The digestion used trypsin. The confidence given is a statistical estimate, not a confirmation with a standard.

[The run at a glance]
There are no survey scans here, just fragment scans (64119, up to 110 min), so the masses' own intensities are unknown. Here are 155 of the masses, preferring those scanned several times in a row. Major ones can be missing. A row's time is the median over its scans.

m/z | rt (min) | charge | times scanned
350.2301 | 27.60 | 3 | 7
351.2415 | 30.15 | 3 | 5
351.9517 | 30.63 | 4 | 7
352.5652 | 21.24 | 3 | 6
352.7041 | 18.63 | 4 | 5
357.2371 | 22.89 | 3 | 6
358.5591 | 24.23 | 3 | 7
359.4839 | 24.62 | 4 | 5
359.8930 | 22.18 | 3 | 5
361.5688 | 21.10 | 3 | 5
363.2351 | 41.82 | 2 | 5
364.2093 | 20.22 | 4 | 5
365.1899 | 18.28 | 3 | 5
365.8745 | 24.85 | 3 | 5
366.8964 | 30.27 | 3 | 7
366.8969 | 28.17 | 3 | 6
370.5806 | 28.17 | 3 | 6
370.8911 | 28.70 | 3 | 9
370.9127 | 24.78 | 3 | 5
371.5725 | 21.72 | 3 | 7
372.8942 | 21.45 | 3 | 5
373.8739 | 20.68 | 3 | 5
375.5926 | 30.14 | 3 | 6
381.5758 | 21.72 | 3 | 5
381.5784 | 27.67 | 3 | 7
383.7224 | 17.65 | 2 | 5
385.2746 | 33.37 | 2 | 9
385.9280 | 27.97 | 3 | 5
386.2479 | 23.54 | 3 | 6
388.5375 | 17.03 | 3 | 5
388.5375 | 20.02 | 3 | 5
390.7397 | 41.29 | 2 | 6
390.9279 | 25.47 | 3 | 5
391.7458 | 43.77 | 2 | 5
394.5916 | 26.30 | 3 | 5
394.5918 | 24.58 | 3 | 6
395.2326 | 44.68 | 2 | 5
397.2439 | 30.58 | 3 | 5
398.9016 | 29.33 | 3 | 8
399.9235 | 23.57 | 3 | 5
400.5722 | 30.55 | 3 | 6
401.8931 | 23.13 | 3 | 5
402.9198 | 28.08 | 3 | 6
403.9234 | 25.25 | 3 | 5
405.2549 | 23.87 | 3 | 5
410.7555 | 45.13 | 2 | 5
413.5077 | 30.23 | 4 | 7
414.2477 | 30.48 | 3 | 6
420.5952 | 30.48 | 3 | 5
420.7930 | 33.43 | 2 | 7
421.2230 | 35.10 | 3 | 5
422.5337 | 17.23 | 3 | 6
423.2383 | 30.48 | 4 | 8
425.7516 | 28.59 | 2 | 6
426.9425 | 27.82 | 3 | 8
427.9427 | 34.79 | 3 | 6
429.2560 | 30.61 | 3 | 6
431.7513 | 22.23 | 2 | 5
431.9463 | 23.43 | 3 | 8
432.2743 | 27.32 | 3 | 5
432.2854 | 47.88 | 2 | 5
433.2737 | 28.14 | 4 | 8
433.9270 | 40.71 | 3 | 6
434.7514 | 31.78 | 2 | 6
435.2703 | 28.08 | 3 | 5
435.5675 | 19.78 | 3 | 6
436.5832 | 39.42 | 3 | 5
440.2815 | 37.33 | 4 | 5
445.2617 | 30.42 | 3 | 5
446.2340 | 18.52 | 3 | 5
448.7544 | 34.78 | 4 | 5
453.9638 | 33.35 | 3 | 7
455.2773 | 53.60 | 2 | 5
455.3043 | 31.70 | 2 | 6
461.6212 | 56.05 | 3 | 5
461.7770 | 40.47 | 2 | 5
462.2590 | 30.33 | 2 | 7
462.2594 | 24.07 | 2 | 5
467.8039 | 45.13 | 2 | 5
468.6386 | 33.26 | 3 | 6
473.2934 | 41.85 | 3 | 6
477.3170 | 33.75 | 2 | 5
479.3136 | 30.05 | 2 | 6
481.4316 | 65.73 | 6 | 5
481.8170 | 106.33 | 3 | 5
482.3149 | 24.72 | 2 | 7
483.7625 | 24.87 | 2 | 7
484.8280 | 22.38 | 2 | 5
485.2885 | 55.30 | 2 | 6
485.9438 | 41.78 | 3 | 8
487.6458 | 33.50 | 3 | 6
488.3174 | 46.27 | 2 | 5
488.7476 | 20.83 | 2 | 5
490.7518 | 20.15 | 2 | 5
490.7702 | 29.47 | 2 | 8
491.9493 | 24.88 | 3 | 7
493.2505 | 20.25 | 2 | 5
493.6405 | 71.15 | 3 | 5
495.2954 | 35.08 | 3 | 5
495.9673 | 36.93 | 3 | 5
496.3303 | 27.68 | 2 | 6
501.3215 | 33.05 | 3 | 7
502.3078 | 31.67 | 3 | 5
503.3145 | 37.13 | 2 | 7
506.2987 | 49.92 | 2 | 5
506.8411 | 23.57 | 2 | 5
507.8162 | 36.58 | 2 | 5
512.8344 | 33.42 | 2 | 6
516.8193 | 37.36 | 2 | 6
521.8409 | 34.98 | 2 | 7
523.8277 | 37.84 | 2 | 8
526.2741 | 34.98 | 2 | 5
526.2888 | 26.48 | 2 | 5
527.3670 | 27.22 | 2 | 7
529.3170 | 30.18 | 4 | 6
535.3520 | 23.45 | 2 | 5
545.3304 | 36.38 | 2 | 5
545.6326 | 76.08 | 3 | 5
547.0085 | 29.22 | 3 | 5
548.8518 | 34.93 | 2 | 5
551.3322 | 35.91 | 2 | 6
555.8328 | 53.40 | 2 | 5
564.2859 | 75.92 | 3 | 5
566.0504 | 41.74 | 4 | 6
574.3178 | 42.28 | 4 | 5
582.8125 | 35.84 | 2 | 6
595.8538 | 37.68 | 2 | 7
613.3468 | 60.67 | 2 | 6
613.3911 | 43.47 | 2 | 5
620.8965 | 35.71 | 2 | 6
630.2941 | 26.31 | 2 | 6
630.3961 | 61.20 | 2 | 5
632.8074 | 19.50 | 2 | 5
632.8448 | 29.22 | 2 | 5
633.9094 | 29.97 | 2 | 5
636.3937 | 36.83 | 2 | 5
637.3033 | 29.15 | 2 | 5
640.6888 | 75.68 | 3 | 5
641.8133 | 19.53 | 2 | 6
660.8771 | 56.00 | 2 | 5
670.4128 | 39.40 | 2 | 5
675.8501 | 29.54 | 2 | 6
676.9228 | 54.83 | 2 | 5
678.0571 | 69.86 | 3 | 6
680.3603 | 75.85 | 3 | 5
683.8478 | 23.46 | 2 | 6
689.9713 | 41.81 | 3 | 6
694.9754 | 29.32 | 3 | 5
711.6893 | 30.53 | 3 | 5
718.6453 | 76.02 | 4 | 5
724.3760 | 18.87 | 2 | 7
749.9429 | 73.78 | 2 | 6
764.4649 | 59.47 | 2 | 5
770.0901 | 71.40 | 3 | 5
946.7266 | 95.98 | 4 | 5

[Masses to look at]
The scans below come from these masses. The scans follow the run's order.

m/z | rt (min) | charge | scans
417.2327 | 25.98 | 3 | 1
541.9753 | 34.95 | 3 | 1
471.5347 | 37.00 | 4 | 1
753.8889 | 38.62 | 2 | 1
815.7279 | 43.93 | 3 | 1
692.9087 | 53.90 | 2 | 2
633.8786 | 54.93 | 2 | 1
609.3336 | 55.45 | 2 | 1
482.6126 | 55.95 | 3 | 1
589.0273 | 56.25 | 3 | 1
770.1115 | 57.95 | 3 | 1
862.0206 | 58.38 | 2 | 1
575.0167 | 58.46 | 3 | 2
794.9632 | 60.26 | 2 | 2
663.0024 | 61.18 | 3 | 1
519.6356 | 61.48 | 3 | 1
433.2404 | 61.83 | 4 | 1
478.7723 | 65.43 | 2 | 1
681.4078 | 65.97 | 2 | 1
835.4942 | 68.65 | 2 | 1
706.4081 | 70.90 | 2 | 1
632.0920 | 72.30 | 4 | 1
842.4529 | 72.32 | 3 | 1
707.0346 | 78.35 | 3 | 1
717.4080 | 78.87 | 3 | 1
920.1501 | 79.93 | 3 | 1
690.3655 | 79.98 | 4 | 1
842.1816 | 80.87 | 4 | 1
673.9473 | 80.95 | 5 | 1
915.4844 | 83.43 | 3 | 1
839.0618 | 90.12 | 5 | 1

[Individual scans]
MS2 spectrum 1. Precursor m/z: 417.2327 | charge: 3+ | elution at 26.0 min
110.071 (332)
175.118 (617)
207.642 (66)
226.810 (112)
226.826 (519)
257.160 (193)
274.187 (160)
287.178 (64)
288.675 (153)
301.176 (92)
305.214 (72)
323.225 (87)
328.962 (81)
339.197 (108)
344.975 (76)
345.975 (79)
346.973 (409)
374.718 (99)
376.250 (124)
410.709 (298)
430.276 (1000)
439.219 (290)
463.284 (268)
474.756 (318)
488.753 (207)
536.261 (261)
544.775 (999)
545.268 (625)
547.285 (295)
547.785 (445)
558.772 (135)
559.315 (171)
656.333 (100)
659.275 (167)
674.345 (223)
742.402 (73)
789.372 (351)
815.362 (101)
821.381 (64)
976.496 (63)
First choice: [+304.2071]-RDEDGVVR 0.99
Ions assigned:
175.118 y1
257.160 y2-NH3
274.187 y2
288.675 b2²⁺
305.214 intact tag
410.709 b4²⁺
430.276 y4
439.219 b5²⁺
488.753 b6²⁺
559.315 b2-NH3
656.333 y6-H2O
674.345 y6
789.372 y7
976.496 b6

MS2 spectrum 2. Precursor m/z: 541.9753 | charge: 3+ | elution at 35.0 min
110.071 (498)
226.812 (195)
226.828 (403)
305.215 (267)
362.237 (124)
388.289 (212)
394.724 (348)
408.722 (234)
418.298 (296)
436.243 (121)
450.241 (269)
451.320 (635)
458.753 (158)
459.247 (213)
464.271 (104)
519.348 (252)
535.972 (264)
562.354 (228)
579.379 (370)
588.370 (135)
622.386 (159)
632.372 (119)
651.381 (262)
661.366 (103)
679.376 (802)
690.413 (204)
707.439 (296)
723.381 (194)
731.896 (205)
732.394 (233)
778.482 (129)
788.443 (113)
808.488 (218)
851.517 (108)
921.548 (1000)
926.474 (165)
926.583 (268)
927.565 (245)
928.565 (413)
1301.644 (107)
First choice: [+304.2071]-ITC[+57.0215]HTQQK[+304.2071] 0.99
Ions assigned:
110.071 immonium H
305.215 intact tag
408.722 b4²⁺
418.298 b1
450.241 b5-H2O²⁺
451.320 y1
459.247 b5²⁺
464.271 y5-H2O²⁺
519.348 b2
535.972 precursor-H2O³⁺
562.354 y2-NH3
579.379 y2
651.381 a3
661.366 b3-H2O
679.376 b3
690.413 y3-NH3
707.439 y3
808.488 y4

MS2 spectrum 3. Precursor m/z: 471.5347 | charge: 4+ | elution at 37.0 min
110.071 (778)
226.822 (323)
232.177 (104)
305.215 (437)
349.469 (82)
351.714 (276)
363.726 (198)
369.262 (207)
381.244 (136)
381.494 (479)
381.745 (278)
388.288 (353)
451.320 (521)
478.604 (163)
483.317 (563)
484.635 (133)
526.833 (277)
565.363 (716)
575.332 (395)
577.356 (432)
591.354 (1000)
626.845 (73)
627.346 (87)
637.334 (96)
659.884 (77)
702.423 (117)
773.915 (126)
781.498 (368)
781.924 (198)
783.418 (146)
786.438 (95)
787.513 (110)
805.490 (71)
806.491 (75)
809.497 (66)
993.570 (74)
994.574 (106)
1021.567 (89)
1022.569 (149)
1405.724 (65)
First choice: [+304.2071]-K[+304.2071]LDSEHNK[+304.2071] 0.99
Ions assigned:
110.071 immonium H
305.215 intact tag
351.714 y3²⁺
369.262 b1²⁺
451.320 y1
483.317 b3²⁺
526.833 b4²⁺
565.363 y2
591.354 b5²⁺
659.884 b6²⁺
702.423 y3

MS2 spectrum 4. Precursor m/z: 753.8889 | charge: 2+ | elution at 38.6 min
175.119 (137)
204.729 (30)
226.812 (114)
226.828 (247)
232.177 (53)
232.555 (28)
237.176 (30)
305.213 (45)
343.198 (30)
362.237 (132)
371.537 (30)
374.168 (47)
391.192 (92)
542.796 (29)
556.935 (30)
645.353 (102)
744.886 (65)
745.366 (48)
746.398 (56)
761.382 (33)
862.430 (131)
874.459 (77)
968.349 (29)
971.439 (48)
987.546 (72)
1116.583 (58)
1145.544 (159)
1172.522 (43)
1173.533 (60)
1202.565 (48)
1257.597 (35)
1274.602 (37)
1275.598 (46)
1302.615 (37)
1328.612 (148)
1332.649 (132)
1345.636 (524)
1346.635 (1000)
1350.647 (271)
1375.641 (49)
First choice: [+304.2071]-GPGETQLETDR 0.99
Ions assigned:
175.119 y1
305.213 intact tag
343.198 internal TQL
362.237 b1
374.168 y3-NH3
391.192 y3
645.353 b4
744.886 precursor-H2O²⁺
745.366 precursor-NH3²⁺
746.398 b5
761.382 y6
862.430 y7
874.459 b6
987.546 b7
1116.583 b8
1145.544 y10
1332.649 b10

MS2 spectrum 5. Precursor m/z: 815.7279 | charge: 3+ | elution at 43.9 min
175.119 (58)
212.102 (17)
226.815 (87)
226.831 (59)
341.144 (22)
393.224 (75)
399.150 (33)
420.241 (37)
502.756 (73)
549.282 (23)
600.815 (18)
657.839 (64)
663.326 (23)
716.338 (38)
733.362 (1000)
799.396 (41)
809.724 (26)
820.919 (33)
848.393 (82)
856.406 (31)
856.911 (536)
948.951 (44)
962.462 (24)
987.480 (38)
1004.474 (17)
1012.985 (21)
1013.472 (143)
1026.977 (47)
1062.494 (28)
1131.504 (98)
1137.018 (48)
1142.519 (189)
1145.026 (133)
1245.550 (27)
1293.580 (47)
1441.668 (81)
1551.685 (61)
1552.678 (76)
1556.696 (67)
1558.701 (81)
First choice: [+304.2071]-DENANRPVNPGEDPNEAFR 0.99
Ions assigned:
175.119 y1
212.102 internal NP
341.144 internal PNE
393.224 y3
399.150 internal PGED
420.241 b1
502.756 b6²⁺
549.282 b2
600.815 b8²⁺
657.839 b9²⁺
663.326 b3
716.338 y6-NH3
733.362 y6
799.396 b12²⁺
809.724 precursor-H2O³⁺
856.406 y15²⁺
856.911 b13²⁺
948.951 y17²⁺
962.462 b15²⁺
987.480 b6-NH3
1004.474 y18-H2O²⁺
1013.472 y18²⁺
1026.977 b16²⁺
1062.494 b17²⁺
1131.504 y10
1245.550 y11
1441.668 y13

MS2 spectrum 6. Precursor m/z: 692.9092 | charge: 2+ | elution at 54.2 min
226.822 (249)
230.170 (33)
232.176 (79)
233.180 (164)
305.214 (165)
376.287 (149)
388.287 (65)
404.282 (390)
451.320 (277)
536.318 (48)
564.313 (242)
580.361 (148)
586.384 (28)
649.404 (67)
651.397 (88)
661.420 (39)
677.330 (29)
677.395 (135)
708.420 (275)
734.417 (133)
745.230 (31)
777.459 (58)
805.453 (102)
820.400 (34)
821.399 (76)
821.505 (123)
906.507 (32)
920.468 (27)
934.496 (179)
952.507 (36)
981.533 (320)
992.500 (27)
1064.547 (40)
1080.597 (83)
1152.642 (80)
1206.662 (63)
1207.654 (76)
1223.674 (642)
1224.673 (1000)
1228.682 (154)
First choice: [+304.2071]-VC[+57.0215]LGAEK[+304.2071] 0.99
Ions assigned:
305.214 intact tag
376.287 a1
404.282 b1
451.320 y1
536.318 a2
564.313 b2
580.361 y2
649.404 a3
651.397 y3
677.395 b3
708.420 y4
734.417 b4
777.459 a5
805.453 b5
821.505 y5
906.507 a6
934.496 b6
981.533 y6

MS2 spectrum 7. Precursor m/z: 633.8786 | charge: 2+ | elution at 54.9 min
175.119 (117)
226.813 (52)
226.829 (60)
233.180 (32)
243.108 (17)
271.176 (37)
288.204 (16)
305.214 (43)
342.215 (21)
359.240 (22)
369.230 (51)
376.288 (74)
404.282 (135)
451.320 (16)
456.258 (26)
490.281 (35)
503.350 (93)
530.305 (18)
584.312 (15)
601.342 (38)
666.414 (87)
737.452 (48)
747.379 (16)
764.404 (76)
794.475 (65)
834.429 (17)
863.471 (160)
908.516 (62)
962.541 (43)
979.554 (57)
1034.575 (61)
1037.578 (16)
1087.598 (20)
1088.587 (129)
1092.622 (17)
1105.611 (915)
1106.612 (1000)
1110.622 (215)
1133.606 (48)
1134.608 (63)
First choice: [+304.2071]-VVYAGNALR 0.99
Ions assigned:
175.119 y1
243.108 internal AGN
271.176 y2-NH3
288.204 y2
305.214 intact tag
342.215 y3-NH3
359.240 y3
376.288 a1
404.282 b1
456.258 y4-NH3
503.350 b2
530.305 y5
584.312 y6-NH3
601.342 y6
666.414 b3
737.452 b4
747.379 y7-NH3
764.404 y7
794.475 b5
863.471 y8
908.516 b6
979.554 b7

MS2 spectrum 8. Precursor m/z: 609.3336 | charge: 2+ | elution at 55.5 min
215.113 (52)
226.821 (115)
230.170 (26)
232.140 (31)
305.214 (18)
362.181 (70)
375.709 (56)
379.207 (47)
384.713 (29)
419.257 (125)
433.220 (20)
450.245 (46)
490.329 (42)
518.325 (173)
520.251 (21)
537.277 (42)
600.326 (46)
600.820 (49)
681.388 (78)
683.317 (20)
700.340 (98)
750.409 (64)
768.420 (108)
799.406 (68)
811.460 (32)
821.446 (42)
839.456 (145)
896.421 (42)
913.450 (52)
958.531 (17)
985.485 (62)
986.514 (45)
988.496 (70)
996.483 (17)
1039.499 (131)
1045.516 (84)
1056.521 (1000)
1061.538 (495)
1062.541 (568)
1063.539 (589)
First choice: [+304.2071]-NVYSAFGR 0.99
Ions assigned:
215.113 y2-NH3
232.140 y2
305.214 intact tag
362.181 y3-NH3
379.207 y3
419.257 b1
433.220 y4-NH3
450.245 y4
490.329 a2
518.325 b2
520.251 y5-NH3
537.277 y5
600.326 precursor-H2O²⁺
600.820 precursor-NH3²⁺
681.388 b3
683.317 y6-NH3
700.340 y6
750.409 b4-H2O
768.420 b4
799.406 y7
811.460 a5
821.446 b5-H2O
839.456 b5

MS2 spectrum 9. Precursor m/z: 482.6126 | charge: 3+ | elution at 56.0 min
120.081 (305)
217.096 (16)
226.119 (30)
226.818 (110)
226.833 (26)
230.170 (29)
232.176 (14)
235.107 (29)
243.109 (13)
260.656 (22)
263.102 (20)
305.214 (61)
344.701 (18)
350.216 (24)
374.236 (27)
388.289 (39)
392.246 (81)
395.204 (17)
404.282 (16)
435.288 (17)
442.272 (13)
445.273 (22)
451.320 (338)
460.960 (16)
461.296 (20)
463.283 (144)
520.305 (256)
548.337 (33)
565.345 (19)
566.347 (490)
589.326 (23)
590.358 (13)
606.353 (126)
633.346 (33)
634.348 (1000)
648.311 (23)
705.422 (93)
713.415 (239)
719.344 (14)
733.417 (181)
First choice: [+304.2071]-SAGNVFDK[+304.2071] 0.99
Ions assigned:
120.081 immonium F
235.107 internal FD-CO
243.109 internal AGN
263.102 internal FD
305.214 intact tag
392.246 b1
435.288 a2
445.273 b2-H2O
451.320 y1
463.283 b2
520.305 b3
548.337 y2-H2O
566.347 y2
606.353 a4
634.348 b4
705.422 a5
713.415 y3
733.417 b5

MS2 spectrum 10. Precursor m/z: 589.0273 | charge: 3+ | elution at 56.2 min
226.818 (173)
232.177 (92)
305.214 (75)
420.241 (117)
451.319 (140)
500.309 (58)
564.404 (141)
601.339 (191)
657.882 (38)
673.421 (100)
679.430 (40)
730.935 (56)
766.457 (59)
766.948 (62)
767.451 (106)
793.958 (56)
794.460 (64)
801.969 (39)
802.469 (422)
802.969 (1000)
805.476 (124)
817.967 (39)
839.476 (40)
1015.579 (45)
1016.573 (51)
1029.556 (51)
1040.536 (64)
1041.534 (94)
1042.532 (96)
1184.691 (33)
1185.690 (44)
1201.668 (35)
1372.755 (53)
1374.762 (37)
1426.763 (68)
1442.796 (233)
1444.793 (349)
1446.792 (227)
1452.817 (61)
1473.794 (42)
First choice: [+304.2071]-DFK[+304.2071]SDIK[+304.2071] 0.99
Ions assigned:
305.214 intact tag
420.241 b1
451.319 y1
500.309 b3²⁺
564.404 y2
601.339 b5²⁺
657.882 b6²⁺
673.421 y6²⁺
679.430 y3
766.457 y4
1201.668 b5

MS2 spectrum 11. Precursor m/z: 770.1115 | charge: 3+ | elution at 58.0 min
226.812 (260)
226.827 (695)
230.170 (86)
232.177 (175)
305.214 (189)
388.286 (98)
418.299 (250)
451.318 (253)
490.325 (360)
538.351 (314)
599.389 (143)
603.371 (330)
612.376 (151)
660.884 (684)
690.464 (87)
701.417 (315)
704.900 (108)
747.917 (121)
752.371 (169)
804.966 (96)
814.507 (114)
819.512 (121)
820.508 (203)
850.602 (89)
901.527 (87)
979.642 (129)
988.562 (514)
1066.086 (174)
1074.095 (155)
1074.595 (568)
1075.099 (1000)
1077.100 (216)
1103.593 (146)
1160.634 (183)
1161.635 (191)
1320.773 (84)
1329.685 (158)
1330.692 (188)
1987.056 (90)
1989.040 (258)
First choice: [+304.2071]-LK[+304.2071]EPEN[+0.9840]SSIYSK[+304.2071] 0.99
Ions assigned:
305.214 intact tag
418.299 b1
451.318 y1
490.325 b3²⁺
538.351 y2
603.371 b5²⁺
660.884 b6²⁺
701.417 y3
747.917 b8²⁺
814.507 y4
850.602 b2
901.527 y5
979.642 b3
988.562 y6
1103.593 y7
1320.773 b6
1329.685 y9
1330.692 y9 isotope

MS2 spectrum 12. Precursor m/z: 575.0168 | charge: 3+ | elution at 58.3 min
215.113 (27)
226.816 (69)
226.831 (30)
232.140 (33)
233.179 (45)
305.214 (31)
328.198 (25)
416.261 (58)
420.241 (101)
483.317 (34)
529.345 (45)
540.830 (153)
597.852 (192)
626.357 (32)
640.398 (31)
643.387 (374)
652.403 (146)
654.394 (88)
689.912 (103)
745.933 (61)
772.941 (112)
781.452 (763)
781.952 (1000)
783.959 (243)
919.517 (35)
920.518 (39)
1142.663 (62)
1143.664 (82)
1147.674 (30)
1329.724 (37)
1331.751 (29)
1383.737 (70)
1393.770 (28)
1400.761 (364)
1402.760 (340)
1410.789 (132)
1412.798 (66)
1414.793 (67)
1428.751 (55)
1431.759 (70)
First choice: [+304.2071]-DLK[+304.2071]DNIALGR 0.99
Ions assigned:
215.113 y2-NH3
232.140 y2
305.214 intact tag
328.198 y3-NH3
416.261 y4
420.241 b1
483.317 b3²⁺
529.345 y5
540.830 b4²⁺
597.852 b5²⁺
626.357 y6-NH3
643.387 y6
652.403 y9²⁺
654.394 b6²⁺
689.912 b7²⁺

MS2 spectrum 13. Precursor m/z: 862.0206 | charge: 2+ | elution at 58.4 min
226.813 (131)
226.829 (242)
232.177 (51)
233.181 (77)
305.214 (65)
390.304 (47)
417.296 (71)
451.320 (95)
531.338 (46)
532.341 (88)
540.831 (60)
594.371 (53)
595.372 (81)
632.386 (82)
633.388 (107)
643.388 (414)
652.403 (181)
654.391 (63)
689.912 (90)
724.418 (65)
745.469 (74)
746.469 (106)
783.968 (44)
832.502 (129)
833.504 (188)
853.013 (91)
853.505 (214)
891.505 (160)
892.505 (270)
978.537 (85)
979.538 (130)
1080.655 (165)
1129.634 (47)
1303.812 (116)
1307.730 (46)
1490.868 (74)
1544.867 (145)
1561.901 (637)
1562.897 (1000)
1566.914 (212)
Same neutral mass as scan 12, at another charge and at about the same time. Recurring here: scan 12's b6²⁺, b7²⁺, y6 and y9²⁺.
First choice: [+304.2071]-DLK[+304.2071]DNIALGR 0.99
Ions assigned:
305.214 intact tag
643.388 y6
652.403 y9²⁺
654.391 b6²⁺
689.912 b7²⁺
853.013 precursor-H2O²⁺
853.505 precursor-NH3²⁺
1080.655 b4
1303.812 y9

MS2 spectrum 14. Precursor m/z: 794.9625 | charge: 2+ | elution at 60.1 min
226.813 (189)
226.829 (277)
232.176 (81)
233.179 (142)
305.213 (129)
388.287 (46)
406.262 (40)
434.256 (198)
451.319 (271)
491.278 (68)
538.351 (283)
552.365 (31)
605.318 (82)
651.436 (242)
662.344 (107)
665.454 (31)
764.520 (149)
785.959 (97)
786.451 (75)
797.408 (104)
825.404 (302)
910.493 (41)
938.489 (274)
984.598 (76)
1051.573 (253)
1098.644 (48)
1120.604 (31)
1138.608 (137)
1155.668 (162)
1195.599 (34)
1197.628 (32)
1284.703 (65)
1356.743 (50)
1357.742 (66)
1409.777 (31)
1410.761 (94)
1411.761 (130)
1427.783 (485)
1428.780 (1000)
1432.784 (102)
First choice: [+304.2071]-EGNGYLLSK[+304.2071] 0.99
Ions assigned:
305.213 intact tag
406.262 a1
434.256 b1
451.319 y1
491.278 b2
538.351 y2
605.318 b3
651.436 y3
662.344 b4
764.520 y4
785.959 precursor-H2O²⁺
786.451 precursor-NH3²⁺
797.408 a5
825.404 b5
910.493 a6
938.489 b6
984.598 y6
1051.573 b7
1098.644 y7
1120.604 b8-H2O
1138.608 b8
1155.668 y8

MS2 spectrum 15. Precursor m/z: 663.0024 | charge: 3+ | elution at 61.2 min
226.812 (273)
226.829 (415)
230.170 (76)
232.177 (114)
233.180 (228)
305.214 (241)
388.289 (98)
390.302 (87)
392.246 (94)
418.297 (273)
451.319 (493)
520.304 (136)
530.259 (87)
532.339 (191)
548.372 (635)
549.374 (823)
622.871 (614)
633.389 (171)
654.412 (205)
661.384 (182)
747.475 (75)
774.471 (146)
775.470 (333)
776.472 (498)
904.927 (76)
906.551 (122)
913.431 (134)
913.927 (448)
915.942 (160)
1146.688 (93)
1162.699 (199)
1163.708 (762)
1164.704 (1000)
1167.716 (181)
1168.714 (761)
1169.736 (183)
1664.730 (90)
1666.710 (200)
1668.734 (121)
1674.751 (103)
First choice: not identified

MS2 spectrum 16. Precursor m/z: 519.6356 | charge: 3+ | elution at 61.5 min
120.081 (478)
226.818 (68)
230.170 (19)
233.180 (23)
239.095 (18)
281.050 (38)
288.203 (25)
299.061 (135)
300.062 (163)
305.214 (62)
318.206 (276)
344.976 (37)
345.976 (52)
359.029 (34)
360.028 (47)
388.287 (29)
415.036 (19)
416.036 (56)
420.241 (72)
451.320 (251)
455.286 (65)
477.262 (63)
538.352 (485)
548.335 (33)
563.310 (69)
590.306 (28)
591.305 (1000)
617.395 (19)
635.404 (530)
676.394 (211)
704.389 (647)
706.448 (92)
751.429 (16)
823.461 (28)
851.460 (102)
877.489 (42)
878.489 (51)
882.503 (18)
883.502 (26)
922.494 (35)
First choice: [+304.2071]-DGNIFAPSK[+304.2071] 0.99
Ions assigned:
120.081 immonium F
305.214 intact tag
318.206 y3²⁺
420.241 b1
451.320 y1
477.262 b2
538.352 y2
563.310 a3
591.305 b3
617.395 y3-H2O
635.404 y3
676.394 a4
704.389 b4
706.448 y4
823.461 a5
851.460 b5
922.494 b6

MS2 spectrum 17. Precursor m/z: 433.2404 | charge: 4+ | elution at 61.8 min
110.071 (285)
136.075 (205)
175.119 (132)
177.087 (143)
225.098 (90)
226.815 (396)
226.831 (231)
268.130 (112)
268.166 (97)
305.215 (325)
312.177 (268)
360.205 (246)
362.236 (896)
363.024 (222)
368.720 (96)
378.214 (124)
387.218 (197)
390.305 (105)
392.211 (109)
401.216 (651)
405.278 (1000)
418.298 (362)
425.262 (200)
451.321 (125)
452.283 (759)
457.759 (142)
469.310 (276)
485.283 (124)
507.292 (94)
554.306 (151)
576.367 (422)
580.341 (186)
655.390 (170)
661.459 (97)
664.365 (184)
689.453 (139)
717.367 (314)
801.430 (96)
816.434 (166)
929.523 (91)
First choice: [+304.2071]-IMN[+0.9840]HLVYELHR 0.98
Ions assigned:
110.071 immonium H
136.075 immonium Y
175.119 y1
305.215 intact tag
312.177 y2
390.305 a1
392.211 b4-H2O²⁺
401.216 b4²⁺
418.298 b1
425.262 y3
457.759 b5²⁺
507.292 b6²⁺
554.306 y4
664.365 b3
717.367 y5
801.430 b4
816.434 y6
929.523 y7

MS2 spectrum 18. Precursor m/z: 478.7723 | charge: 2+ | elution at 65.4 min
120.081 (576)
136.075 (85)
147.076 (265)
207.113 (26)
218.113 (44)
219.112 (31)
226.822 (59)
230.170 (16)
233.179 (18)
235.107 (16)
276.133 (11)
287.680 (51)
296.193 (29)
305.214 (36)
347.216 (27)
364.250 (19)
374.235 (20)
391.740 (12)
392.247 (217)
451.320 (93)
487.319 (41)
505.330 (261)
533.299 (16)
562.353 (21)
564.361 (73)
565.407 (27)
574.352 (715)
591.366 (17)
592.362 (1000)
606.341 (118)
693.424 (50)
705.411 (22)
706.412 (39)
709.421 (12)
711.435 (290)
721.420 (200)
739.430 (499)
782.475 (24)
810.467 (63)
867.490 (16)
First choice: [+304.2071]-SLSFAGA 0.99
Ions assigned:
120.081 immonium F
147.076 y2
207.113 internal SF-CO
218.113 y3
219.112 internal FA
235.107 internal SF
276.133 internal FAG
305.214 intact tag
364.250 a1
392.247 b1
487.319 b2-H2O
505.330 b2
564.361 a3
574.352 b3-H2O
592.362 b3
711.435 a4
721.420 b4-H2O
739.430 b4
782.475 a5
810.467 b5
867.490 b6

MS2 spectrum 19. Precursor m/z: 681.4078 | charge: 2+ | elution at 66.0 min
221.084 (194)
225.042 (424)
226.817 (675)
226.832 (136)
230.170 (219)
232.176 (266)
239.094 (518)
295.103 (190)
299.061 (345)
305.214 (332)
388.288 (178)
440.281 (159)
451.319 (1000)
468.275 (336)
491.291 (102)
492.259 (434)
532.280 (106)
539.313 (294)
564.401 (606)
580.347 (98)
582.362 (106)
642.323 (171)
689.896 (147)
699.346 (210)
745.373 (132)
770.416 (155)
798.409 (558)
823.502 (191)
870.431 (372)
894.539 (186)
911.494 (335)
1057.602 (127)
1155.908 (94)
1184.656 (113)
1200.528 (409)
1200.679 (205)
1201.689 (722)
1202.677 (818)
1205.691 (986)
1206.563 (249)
First choice: no reliable match

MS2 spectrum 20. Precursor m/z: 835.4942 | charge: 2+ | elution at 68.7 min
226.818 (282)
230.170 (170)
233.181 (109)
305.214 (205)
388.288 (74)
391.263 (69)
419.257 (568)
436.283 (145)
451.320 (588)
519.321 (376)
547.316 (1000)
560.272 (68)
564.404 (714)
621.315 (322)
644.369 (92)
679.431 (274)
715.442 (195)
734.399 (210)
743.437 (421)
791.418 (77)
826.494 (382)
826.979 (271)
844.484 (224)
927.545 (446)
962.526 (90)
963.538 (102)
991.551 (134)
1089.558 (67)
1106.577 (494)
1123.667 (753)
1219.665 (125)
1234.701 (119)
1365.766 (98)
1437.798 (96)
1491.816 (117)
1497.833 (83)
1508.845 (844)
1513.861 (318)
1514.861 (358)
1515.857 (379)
First choice: [+304.2071]-NQPVTFDLK[+304.2071] 0.99
Ions assigned:
305.214 intact tag
391.263 a1
419.257 b1
451.320 y1
519.321 a2
547.316 b2
560.272 internal PVTFD
564.404 y2
644.369 b3
679.431 y3
715.442 a4
743.437 b4
826.494 y4
826.979 precursor-NH3²⁺
844.484 b5
927.545 y5
991.551 b6
1089.558 b7-NH3
1106.577 b7
1123.667 y7
1219.665 b8
1234.701 y8-NH3

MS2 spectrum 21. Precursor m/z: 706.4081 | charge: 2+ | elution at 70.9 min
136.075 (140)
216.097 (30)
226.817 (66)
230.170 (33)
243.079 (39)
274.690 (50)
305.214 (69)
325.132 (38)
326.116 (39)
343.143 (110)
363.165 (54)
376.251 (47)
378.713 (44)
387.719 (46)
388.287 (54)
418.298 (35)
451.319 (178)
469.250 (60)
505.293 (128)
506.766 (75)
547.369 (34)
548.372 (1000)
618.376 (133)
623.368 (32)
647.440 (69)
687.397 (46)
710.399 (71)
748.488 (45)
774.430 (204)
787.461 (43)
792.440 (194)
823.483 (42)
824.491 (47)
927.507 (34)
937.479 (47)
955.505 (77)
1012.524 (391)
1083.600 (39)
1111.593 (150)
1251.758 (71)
First choice: NTFLIISGDK[+304.2071] 0.85
Ions assigned:
216.097 b2
305.214 intact tag
363.165 b3
451.319 y1
623.368 y3
710.399 y4
823.483 y5

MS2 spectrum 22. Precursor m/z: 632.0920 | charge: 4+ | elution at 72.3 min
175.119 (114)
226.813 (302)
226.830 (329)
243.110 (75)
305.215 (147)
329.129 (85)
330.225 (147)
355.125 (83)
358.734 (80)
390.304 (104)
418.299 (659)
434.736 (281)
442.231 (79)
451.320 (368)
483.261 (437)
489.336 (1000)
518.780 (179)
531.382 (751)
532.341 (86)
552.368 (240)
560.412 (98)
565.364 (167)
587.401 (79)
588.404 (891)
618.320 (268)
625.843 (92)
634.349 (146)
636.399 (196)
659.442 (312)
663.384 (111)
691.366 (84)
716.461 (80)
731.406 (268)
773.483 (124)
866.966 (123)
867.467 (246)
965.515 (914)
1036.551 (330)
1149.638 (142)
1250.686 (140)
First choice: [+304.2071]-IAVAGGQENMTLAPHLLENSR 0.99
Ions assigned:
175.119 y1
243.110 internal GGQ
305.215 intact tag
390.304 a1
418.299 b1
434.736 y7²⁺
483.261 y8²⁺
489.336 b2
518.780 y9²⁺
560.412 a3
588.404 b3
618.320 y5
625.843 y11²⁺
659.442 b4
691.366 y12²⁺
716.461 b5
731.406 y6
773.483 b6
965.515 y8
1036.551 y9
1149.638 y10
1250.686 y11

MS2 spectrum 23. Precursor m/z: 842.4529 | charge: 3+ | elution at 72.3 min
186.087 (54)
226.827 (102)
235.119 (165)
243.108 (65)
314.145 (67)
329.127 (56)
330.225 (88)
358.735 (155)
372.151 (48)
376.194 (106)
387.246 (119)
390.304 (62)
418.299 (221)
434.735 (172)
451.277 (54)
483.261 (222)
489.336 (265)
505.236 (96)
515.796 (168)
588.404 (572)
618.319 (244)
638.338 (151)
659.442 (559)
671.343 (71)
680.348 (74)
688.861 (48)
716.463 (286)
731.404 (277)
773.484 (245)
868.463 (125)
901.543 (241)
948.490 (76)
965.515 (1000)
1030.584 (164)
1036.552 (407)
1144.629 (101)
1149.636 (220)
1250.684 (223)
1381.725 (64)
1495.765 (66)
The same neutral mass as scan 22, at another charge and at about the same time. Recurring here: that scan's y5, y6, y7²⁺, y8, y8²⁺, y9, y10 and y11.
First choice: [+304.2071]-IAVAGGQENMTLAPHLLENSR 0.99
Ions assigned:
186.087 internal GQ
235.119 internal PH
243.108 internal GGQ
314.145 internal AGGQ
372.151 internal QEN
376.194 y3
390.304 a1
418.299 b1
434.735 y7²⁺
483.261 y8²⁺
489.336 b2
505.236 y4
588.404 b3
618.319 y5
659.442 b4
716.463 b5
731.404 y6
773.484 b6
868.463 y7
901.543 b7
948.490 y8-NH3
965.515 y8
1030.584 b8
1036.552 y9
1144.629 b9
1149.636 y10
1250.684 y11
1381.725 y12
1495.765 y13

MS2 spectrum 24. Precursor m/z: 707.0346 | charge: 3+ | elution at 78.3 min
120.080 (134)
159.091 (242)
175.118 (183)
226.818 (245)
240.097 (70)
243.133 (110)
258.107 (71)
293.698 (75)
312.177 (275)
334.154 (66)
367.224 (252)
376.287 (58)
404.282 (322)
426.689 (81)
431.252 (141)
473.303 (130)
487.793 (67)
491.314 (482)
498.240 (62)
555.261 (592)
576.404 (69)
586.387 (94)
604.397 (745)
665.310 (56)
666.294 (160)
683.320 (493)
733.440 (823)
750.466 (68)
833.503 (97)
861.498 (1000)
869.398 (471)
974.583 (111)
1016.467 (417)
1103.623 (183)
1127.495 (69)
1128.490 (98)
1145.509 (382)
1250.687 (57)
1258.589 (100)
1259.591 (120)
First choice: [+304.2071]-VSLEQIEFWQGGEHR 0.99
Ions assigned:
120.080 immonium F
159.091 immonium W
175.118 y1
240.097 internal EQ-H2O
243.133 internal LE
258.107 internal EQ
312.177 y2
334.154 internal FW
376.287 a1
404.282 b1
426.689 y7-NH3²⁺
473.303 b2-H2O
491.314 b2
498.240 y4
555.261 y5
576.404 a3
586.387 b3-H2O
604.397 b3
665.310 y6-H2O
666.294 y6-NH3
683.320 y6
733.440 b4
833.503 a5
861.498 b5
869.398 y7
974.583 b6
1016.467 y8
1103.623 b7
1127.495 y9-H2O
1128.490 y9-NH3
1145.509 y9
1250.687 b8
1258.589 y10
1259.591 y10 isotope

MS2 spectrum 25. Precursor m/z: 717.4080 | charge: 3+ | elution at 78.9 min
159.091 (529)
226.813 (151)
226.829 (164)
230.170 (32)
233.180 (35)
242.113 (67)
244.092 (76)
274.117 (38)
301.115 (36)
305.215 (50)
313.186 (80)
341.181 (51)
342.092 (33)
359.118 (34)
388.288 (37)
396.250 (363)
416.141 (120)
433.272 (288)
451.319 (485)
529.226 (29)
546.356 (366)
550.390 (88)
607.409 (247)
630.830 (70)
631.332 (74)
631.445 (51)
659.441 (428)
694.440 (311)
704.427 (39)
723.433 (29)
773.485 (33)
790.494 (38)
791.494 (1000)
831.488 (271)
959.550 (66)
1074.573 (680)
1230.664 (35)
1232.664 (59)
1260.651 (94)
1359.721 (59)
First choice: [+304.2071]-QLLGDQDWVPSGVK[+304.2071] 0.99
Ions assigned:
159.091 immonium W
242.113 internal PSG
244.092 internal DQ
301.115 internal GDQ
305.215 intact tag
341.181 internal VPSG
359.118 internal DQD
396.250 y5²⁺
416.141 internal GDQD
433.272 b1
451.319 y1
546.356 b2
550.390 y2
607.409 y3
631.445 a3
659.441 b3
694.440 y4
773.485 y5-H2O
791.494 y5
831.488 b5
959.550 b6
1074.573 b7
1232.664 a8
1260.651 b8
1359.721 b9

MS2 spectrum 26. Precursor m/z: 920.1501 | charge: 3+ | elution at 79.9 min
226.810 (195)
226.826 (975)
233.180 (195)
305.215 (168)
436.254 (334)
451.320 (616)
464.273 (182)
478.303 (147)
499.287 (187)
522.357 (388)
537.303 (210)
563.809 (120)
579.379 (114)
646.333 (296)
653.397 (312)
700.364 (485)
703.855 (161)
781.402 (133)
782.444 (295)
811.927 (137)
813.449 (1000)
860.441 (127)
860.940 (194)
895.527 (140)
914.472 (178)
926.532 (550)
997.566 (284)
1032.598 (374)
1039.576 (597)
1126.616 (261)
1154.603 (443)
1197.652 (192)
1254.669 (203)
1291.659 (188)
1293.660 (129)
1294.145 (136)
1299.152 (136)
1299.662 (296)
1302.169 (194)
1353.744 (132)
First choice: [+304.2071]-MTYIIAEAGVNHN[+0.9840]GSLEMAK[+304.2071] 0.99
Ions assigned:
305.215 intact tag
436.254 b1
451.320 y1
522.357 y2
537.303 b2
646.333 y9²⁺
653.397 y3
700.364 b3
781.402 y12²⁺
782.444 y4
813.449 b4
860.441 b13²⁺
860.940 b13²⁺ isotope
895.527 y5
914.472 precursor-NH3³⁺
926.532 b5
997.566 b6
1039.576 y7
1126.616 b7
1154.603 y8
1197.652 b8
1254.669 b9
1291.659 y9
1353.744 b10

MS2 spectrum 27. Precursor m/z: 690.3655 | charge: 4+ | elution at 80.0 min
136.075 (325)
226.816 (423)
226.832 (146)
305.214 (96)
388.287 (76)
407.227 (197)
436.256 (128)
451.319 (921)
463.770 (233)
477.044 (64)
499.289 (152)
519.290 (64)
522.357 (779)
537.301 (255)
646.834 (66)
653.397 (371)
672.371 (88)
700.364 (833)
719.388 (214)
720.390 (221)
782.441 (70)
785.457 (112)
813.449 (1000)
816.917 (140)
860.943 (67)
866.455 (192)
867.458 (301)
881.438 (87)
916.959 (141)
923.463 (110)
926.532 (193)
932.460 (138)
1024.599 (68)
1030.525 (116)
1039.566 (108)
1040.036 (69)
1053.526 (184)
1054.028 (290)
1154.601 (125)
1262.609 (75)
The same neutral mass as scan 26, at another charge and at about the same time. Recurring here: that scan's b4, b5, y1, y2, y3, y4, y7 and y8.
First choice: [+304.2071]-MTYIIAEAGVNHN[+0.9840]GSLEMAK[+304.2071] 0.95
Ions assigned:
136.075 immonium Y
305.214 intact tag
436.256 b1
451.319 y1
519.290 b2-H2O
522.357 y2
537.301 b2
653.397 y3
672.371 a3
700.364 b3
782.441 y4
785.457 a4
813.449 b4
816.917 y13²⁺
881.438 y14²⁺
916.959 y15²⁺
923.463 b15-H2O²⁺
926.532 b5
932.460 b15²⁺
1039.566 y7
1053.526 b17²⁺
1054.028 b17²⁺ isotope
1154.601 y8

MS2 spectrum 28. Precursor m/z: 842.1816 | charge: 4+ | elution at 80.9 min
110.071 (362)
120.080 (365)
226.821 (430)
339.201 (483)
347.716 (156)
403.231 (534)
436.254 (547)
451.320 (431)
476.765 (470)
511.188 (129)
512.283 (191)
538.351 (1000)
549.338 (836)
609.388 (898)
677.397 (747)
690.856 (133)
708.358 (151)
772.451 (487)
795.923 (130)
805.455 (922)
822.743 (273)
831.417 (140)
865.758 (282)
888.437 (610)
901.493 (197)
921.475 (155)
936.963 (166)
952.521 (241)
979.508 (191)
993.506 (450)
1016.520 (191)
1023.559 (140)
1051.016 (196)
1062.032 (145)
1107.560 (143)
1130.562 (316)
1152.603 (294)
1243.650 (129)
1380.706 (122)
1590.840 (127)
First choice: [+304.2071]-MIQQFAELSGDHNPIHLNDEYASK[+304.2071] 0.99
Ions assigned:
110.071 immonium H
120.080 immonium F
436.254 b1
451.320 y1
538.351 y2
549.338 b2
609.388 y3
677.397 b3
690.856 y9²⁺
708.358 b16³⁺
772.451 y4
795.923 y11²⁺
805.455 b4
831.417 b12²⁺
888.437 b13²⁺
901.493 y5
921.475 y13²⁺
936.963 b14²⁺
952.521 b5
993.506 b15²⁺
1016.520 y6
1023.559 b6
1051.016 y16²⁺
1062.032 b16²⁺
1107.560 y17²⁺
1130.562 y7
1152.603 b7
1243.650 y8
1380.706 y9
1590.840 y11

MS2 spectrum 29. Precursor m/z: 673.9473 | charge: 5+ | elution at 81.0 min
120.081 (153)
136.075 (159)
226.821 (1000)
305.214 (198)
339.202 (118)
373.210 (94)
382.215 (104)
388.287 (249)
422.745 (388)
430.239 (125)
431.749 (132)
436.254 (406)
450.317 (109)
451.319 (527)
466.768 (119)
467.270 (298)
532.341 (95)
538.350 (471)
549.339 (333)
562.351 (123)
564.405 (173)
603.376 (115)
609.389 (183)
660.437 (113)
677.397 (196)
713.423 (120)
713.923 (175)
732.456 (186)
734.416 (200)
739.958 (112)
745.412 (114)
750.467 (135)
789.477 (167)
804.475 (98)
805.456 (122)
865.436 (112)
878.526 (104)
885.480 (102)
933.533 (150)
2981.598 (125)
The same neutral mass as scan 28, at another charge and at about the same time. Shared peaks include scan 28's b1, b2, b3, b4, y1, y2 and y3.
First choice: [+304.2071]-MIQQFAELSGDHNPIHLNDEYASK[+304.2071] 0.90
Ions assigned:
120.081 immonium F
136.075 immonium Y
305.214 intact tag
436.254 b1
451.319 y1
538.350 y2
549.339 b2
609.389 y3
677.397 b3
805.456 b4

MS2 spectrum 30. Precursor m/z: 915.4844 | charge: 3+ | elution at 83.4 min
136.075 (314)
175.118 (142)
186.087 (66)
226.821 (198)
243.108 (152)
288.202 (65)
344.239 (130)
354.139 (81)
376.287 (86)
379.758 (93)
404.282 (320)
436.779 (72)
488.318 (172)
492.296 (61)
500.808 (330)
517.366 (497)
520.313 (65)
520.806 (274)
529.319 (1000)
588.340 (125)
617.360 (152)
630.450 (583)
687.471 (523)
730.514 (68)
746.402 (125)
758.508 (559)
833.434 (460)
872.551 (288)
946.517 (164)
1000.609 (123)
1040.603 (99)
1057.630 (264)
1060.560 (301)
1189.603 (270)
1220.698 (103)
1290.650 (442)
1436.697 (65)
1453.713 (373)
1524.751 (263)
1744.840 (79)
First choice: [+304.2071]-VILGANQGYAYTENLSEESLLR 0.99
Ions assigned:
136.075 immonium Y
175.118 y1
186.087 internal AN
243.108 internal NQ
288.202 y2
376.287 a1
404.282 b1
488.318 y4
517.366 b2
617.360 y5
630.450 b3
687.471 b4
730.514 a5
746.402 y6
758.508 b5
833.434 y7
872.551 b6
946.517 y8
1000.609 b7
1040.603 b8-NH3
1057.630 b8
1060.560 y9
1189.603 y10
1220.698 b9
1290.650 y11
1436.697 y12-NH3
1453.713 y12
1524.751 y13
1744.840 y15

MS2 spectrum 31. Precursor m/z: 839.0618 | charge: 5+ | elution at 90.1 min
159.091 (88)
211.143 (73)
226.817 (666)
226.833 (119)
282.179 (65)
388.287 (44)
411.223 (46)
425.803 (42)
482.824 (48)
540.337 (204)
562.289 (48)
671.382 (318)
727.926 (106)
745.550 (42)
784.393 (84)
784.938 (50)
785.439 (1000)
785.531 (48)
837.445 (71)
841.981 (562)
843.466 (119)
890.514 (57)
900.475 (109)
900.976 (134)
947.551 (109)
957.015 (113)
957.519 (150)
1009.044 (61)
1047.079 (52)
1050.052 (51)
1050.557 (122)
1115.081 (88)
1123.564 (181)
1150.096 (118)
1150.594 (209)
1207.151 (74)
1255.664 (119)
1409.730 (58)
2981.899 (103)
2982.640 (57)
First choice: [+304.2071]-LK[+304.2071]NDFDLDLPIAEWLDK[+304.2071]EPELHEETLR 0.99
Ions assigned:
159.091 immonium W
211.143 internal LP
282.179 internal PIA
411.223 internal PIAE
425.803 b2²⁺
482.824 b3²⁺
540.337 b4²⁺
562.289 y9²⁺
671.382 b6²⁺
727.926 b7²⁺
784.393 y6
785.439 b8²⁺
841.981 b9²⁺
890.514 b10²⁺
900.475 y12²⁺
900.976 y12²⁺ isotope
957.015 y13²⁺
957.519 y13²⁺ isotope
1047.079 b13²⁺
1050.052 y14²⁺
1050.557 y14²⁺ isotope
1123.564 y9
1150.096 y16²⁺
1150.594 y16²⁺ isotope

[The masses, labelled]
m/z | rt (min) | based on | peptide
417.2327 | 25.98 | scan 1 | [+304.2071]-RDEDGVVR
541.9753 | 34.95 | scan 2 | [+304.2071]-ITC[+57.0215]HTQQK[+304.2071]
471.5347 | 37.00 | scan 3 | [+304.2071]-K[+304.2071]LDSEHNK[+304.2071]
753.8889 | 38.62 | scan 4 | [+304.2071]-GPGETQLETDR
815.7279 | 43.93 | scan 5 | [+304.2071]-DENANRPVNPGEDPNEAFR
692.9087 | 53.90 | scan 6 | [+304.2071]-VC[+57.0215]LGAEK[+304.2071]
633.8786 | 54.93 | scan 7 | [+304.2071]-VVYAGNALR
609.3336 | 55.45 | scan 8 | [+304.2071]-NVYSAFGR
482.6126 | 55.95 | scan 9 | [+304.2071]-SAGNVFDK[+304.2071]
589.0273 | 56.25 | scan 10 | [+304.2071]-DFK[+304.2071]SDIK[+304.2071]
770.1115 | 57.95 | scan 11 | [+304.2071]-LK[+304.2071]EPEN[+0.9840]SSIYSK[+304.2071]
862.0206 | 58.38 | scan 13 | [+304.2071]-DLK[+304.2071]DNIALGR
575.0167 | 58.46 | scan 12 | [+304.2071]-DLK[+304.2071]DNIALGR
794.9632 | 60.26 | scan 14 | [+304.2071]-EGNGYLLSK[+304.2071]
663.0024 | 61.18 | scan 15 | unknown
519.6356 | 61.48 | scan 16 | [+304.2071]-DGNIFAPSK[+304.2071]
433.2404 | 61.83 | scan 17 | [+304.2071]-IMN[+0.9840]HLVYELHR
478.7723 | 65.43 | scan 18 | [+304.2071]-SLSFAGA
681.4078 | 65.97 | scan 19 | unknown
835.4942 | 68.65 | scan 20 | [+304.2071]-NQPVTFDLK[+304.2071]
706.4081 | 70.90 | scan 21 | NTFLIISGDK[+304.2071]
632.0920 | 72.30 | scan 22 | [+304.2071]-IAVAGGQENMTLAPHLLENSR
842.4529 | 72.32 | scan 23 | [+304.2071]-IAVAGGQENMTLAPHLLENSR
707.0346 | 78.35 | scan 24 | [+304.2071]-VSLEQIEFWQGGEHR
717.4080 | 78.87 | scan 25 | [+304.2071]-QLLGDQDWVPSGVK[+304.2071]
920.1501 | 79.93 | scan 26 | [+304.2071]-MTYIIAEAGVNHN[+0.9840]GSLEMAK[+304.2071]
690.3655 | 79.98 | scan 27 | [+304.2071]-MTYIIAEAGVNHN[+0.9840]GSLEMAK[+304.2071]
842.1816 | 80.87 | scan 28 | [+304.2071]-MIQQFAELSGDHNPIHLNDEYASK[+304.2071]
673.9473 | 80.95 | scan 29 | [+304.2071]-MIQQFAELSGDHNPIHLNDEYASK[+304.2071]
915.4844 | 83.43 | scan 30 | [+304.2071]-VILGANQGYAYTENLSEESLLR
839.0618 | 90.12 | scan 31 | [+304.2071]-LK[+304.2071]NDFDLDLPIAEWLDK[+304.2071]EPELHEETLR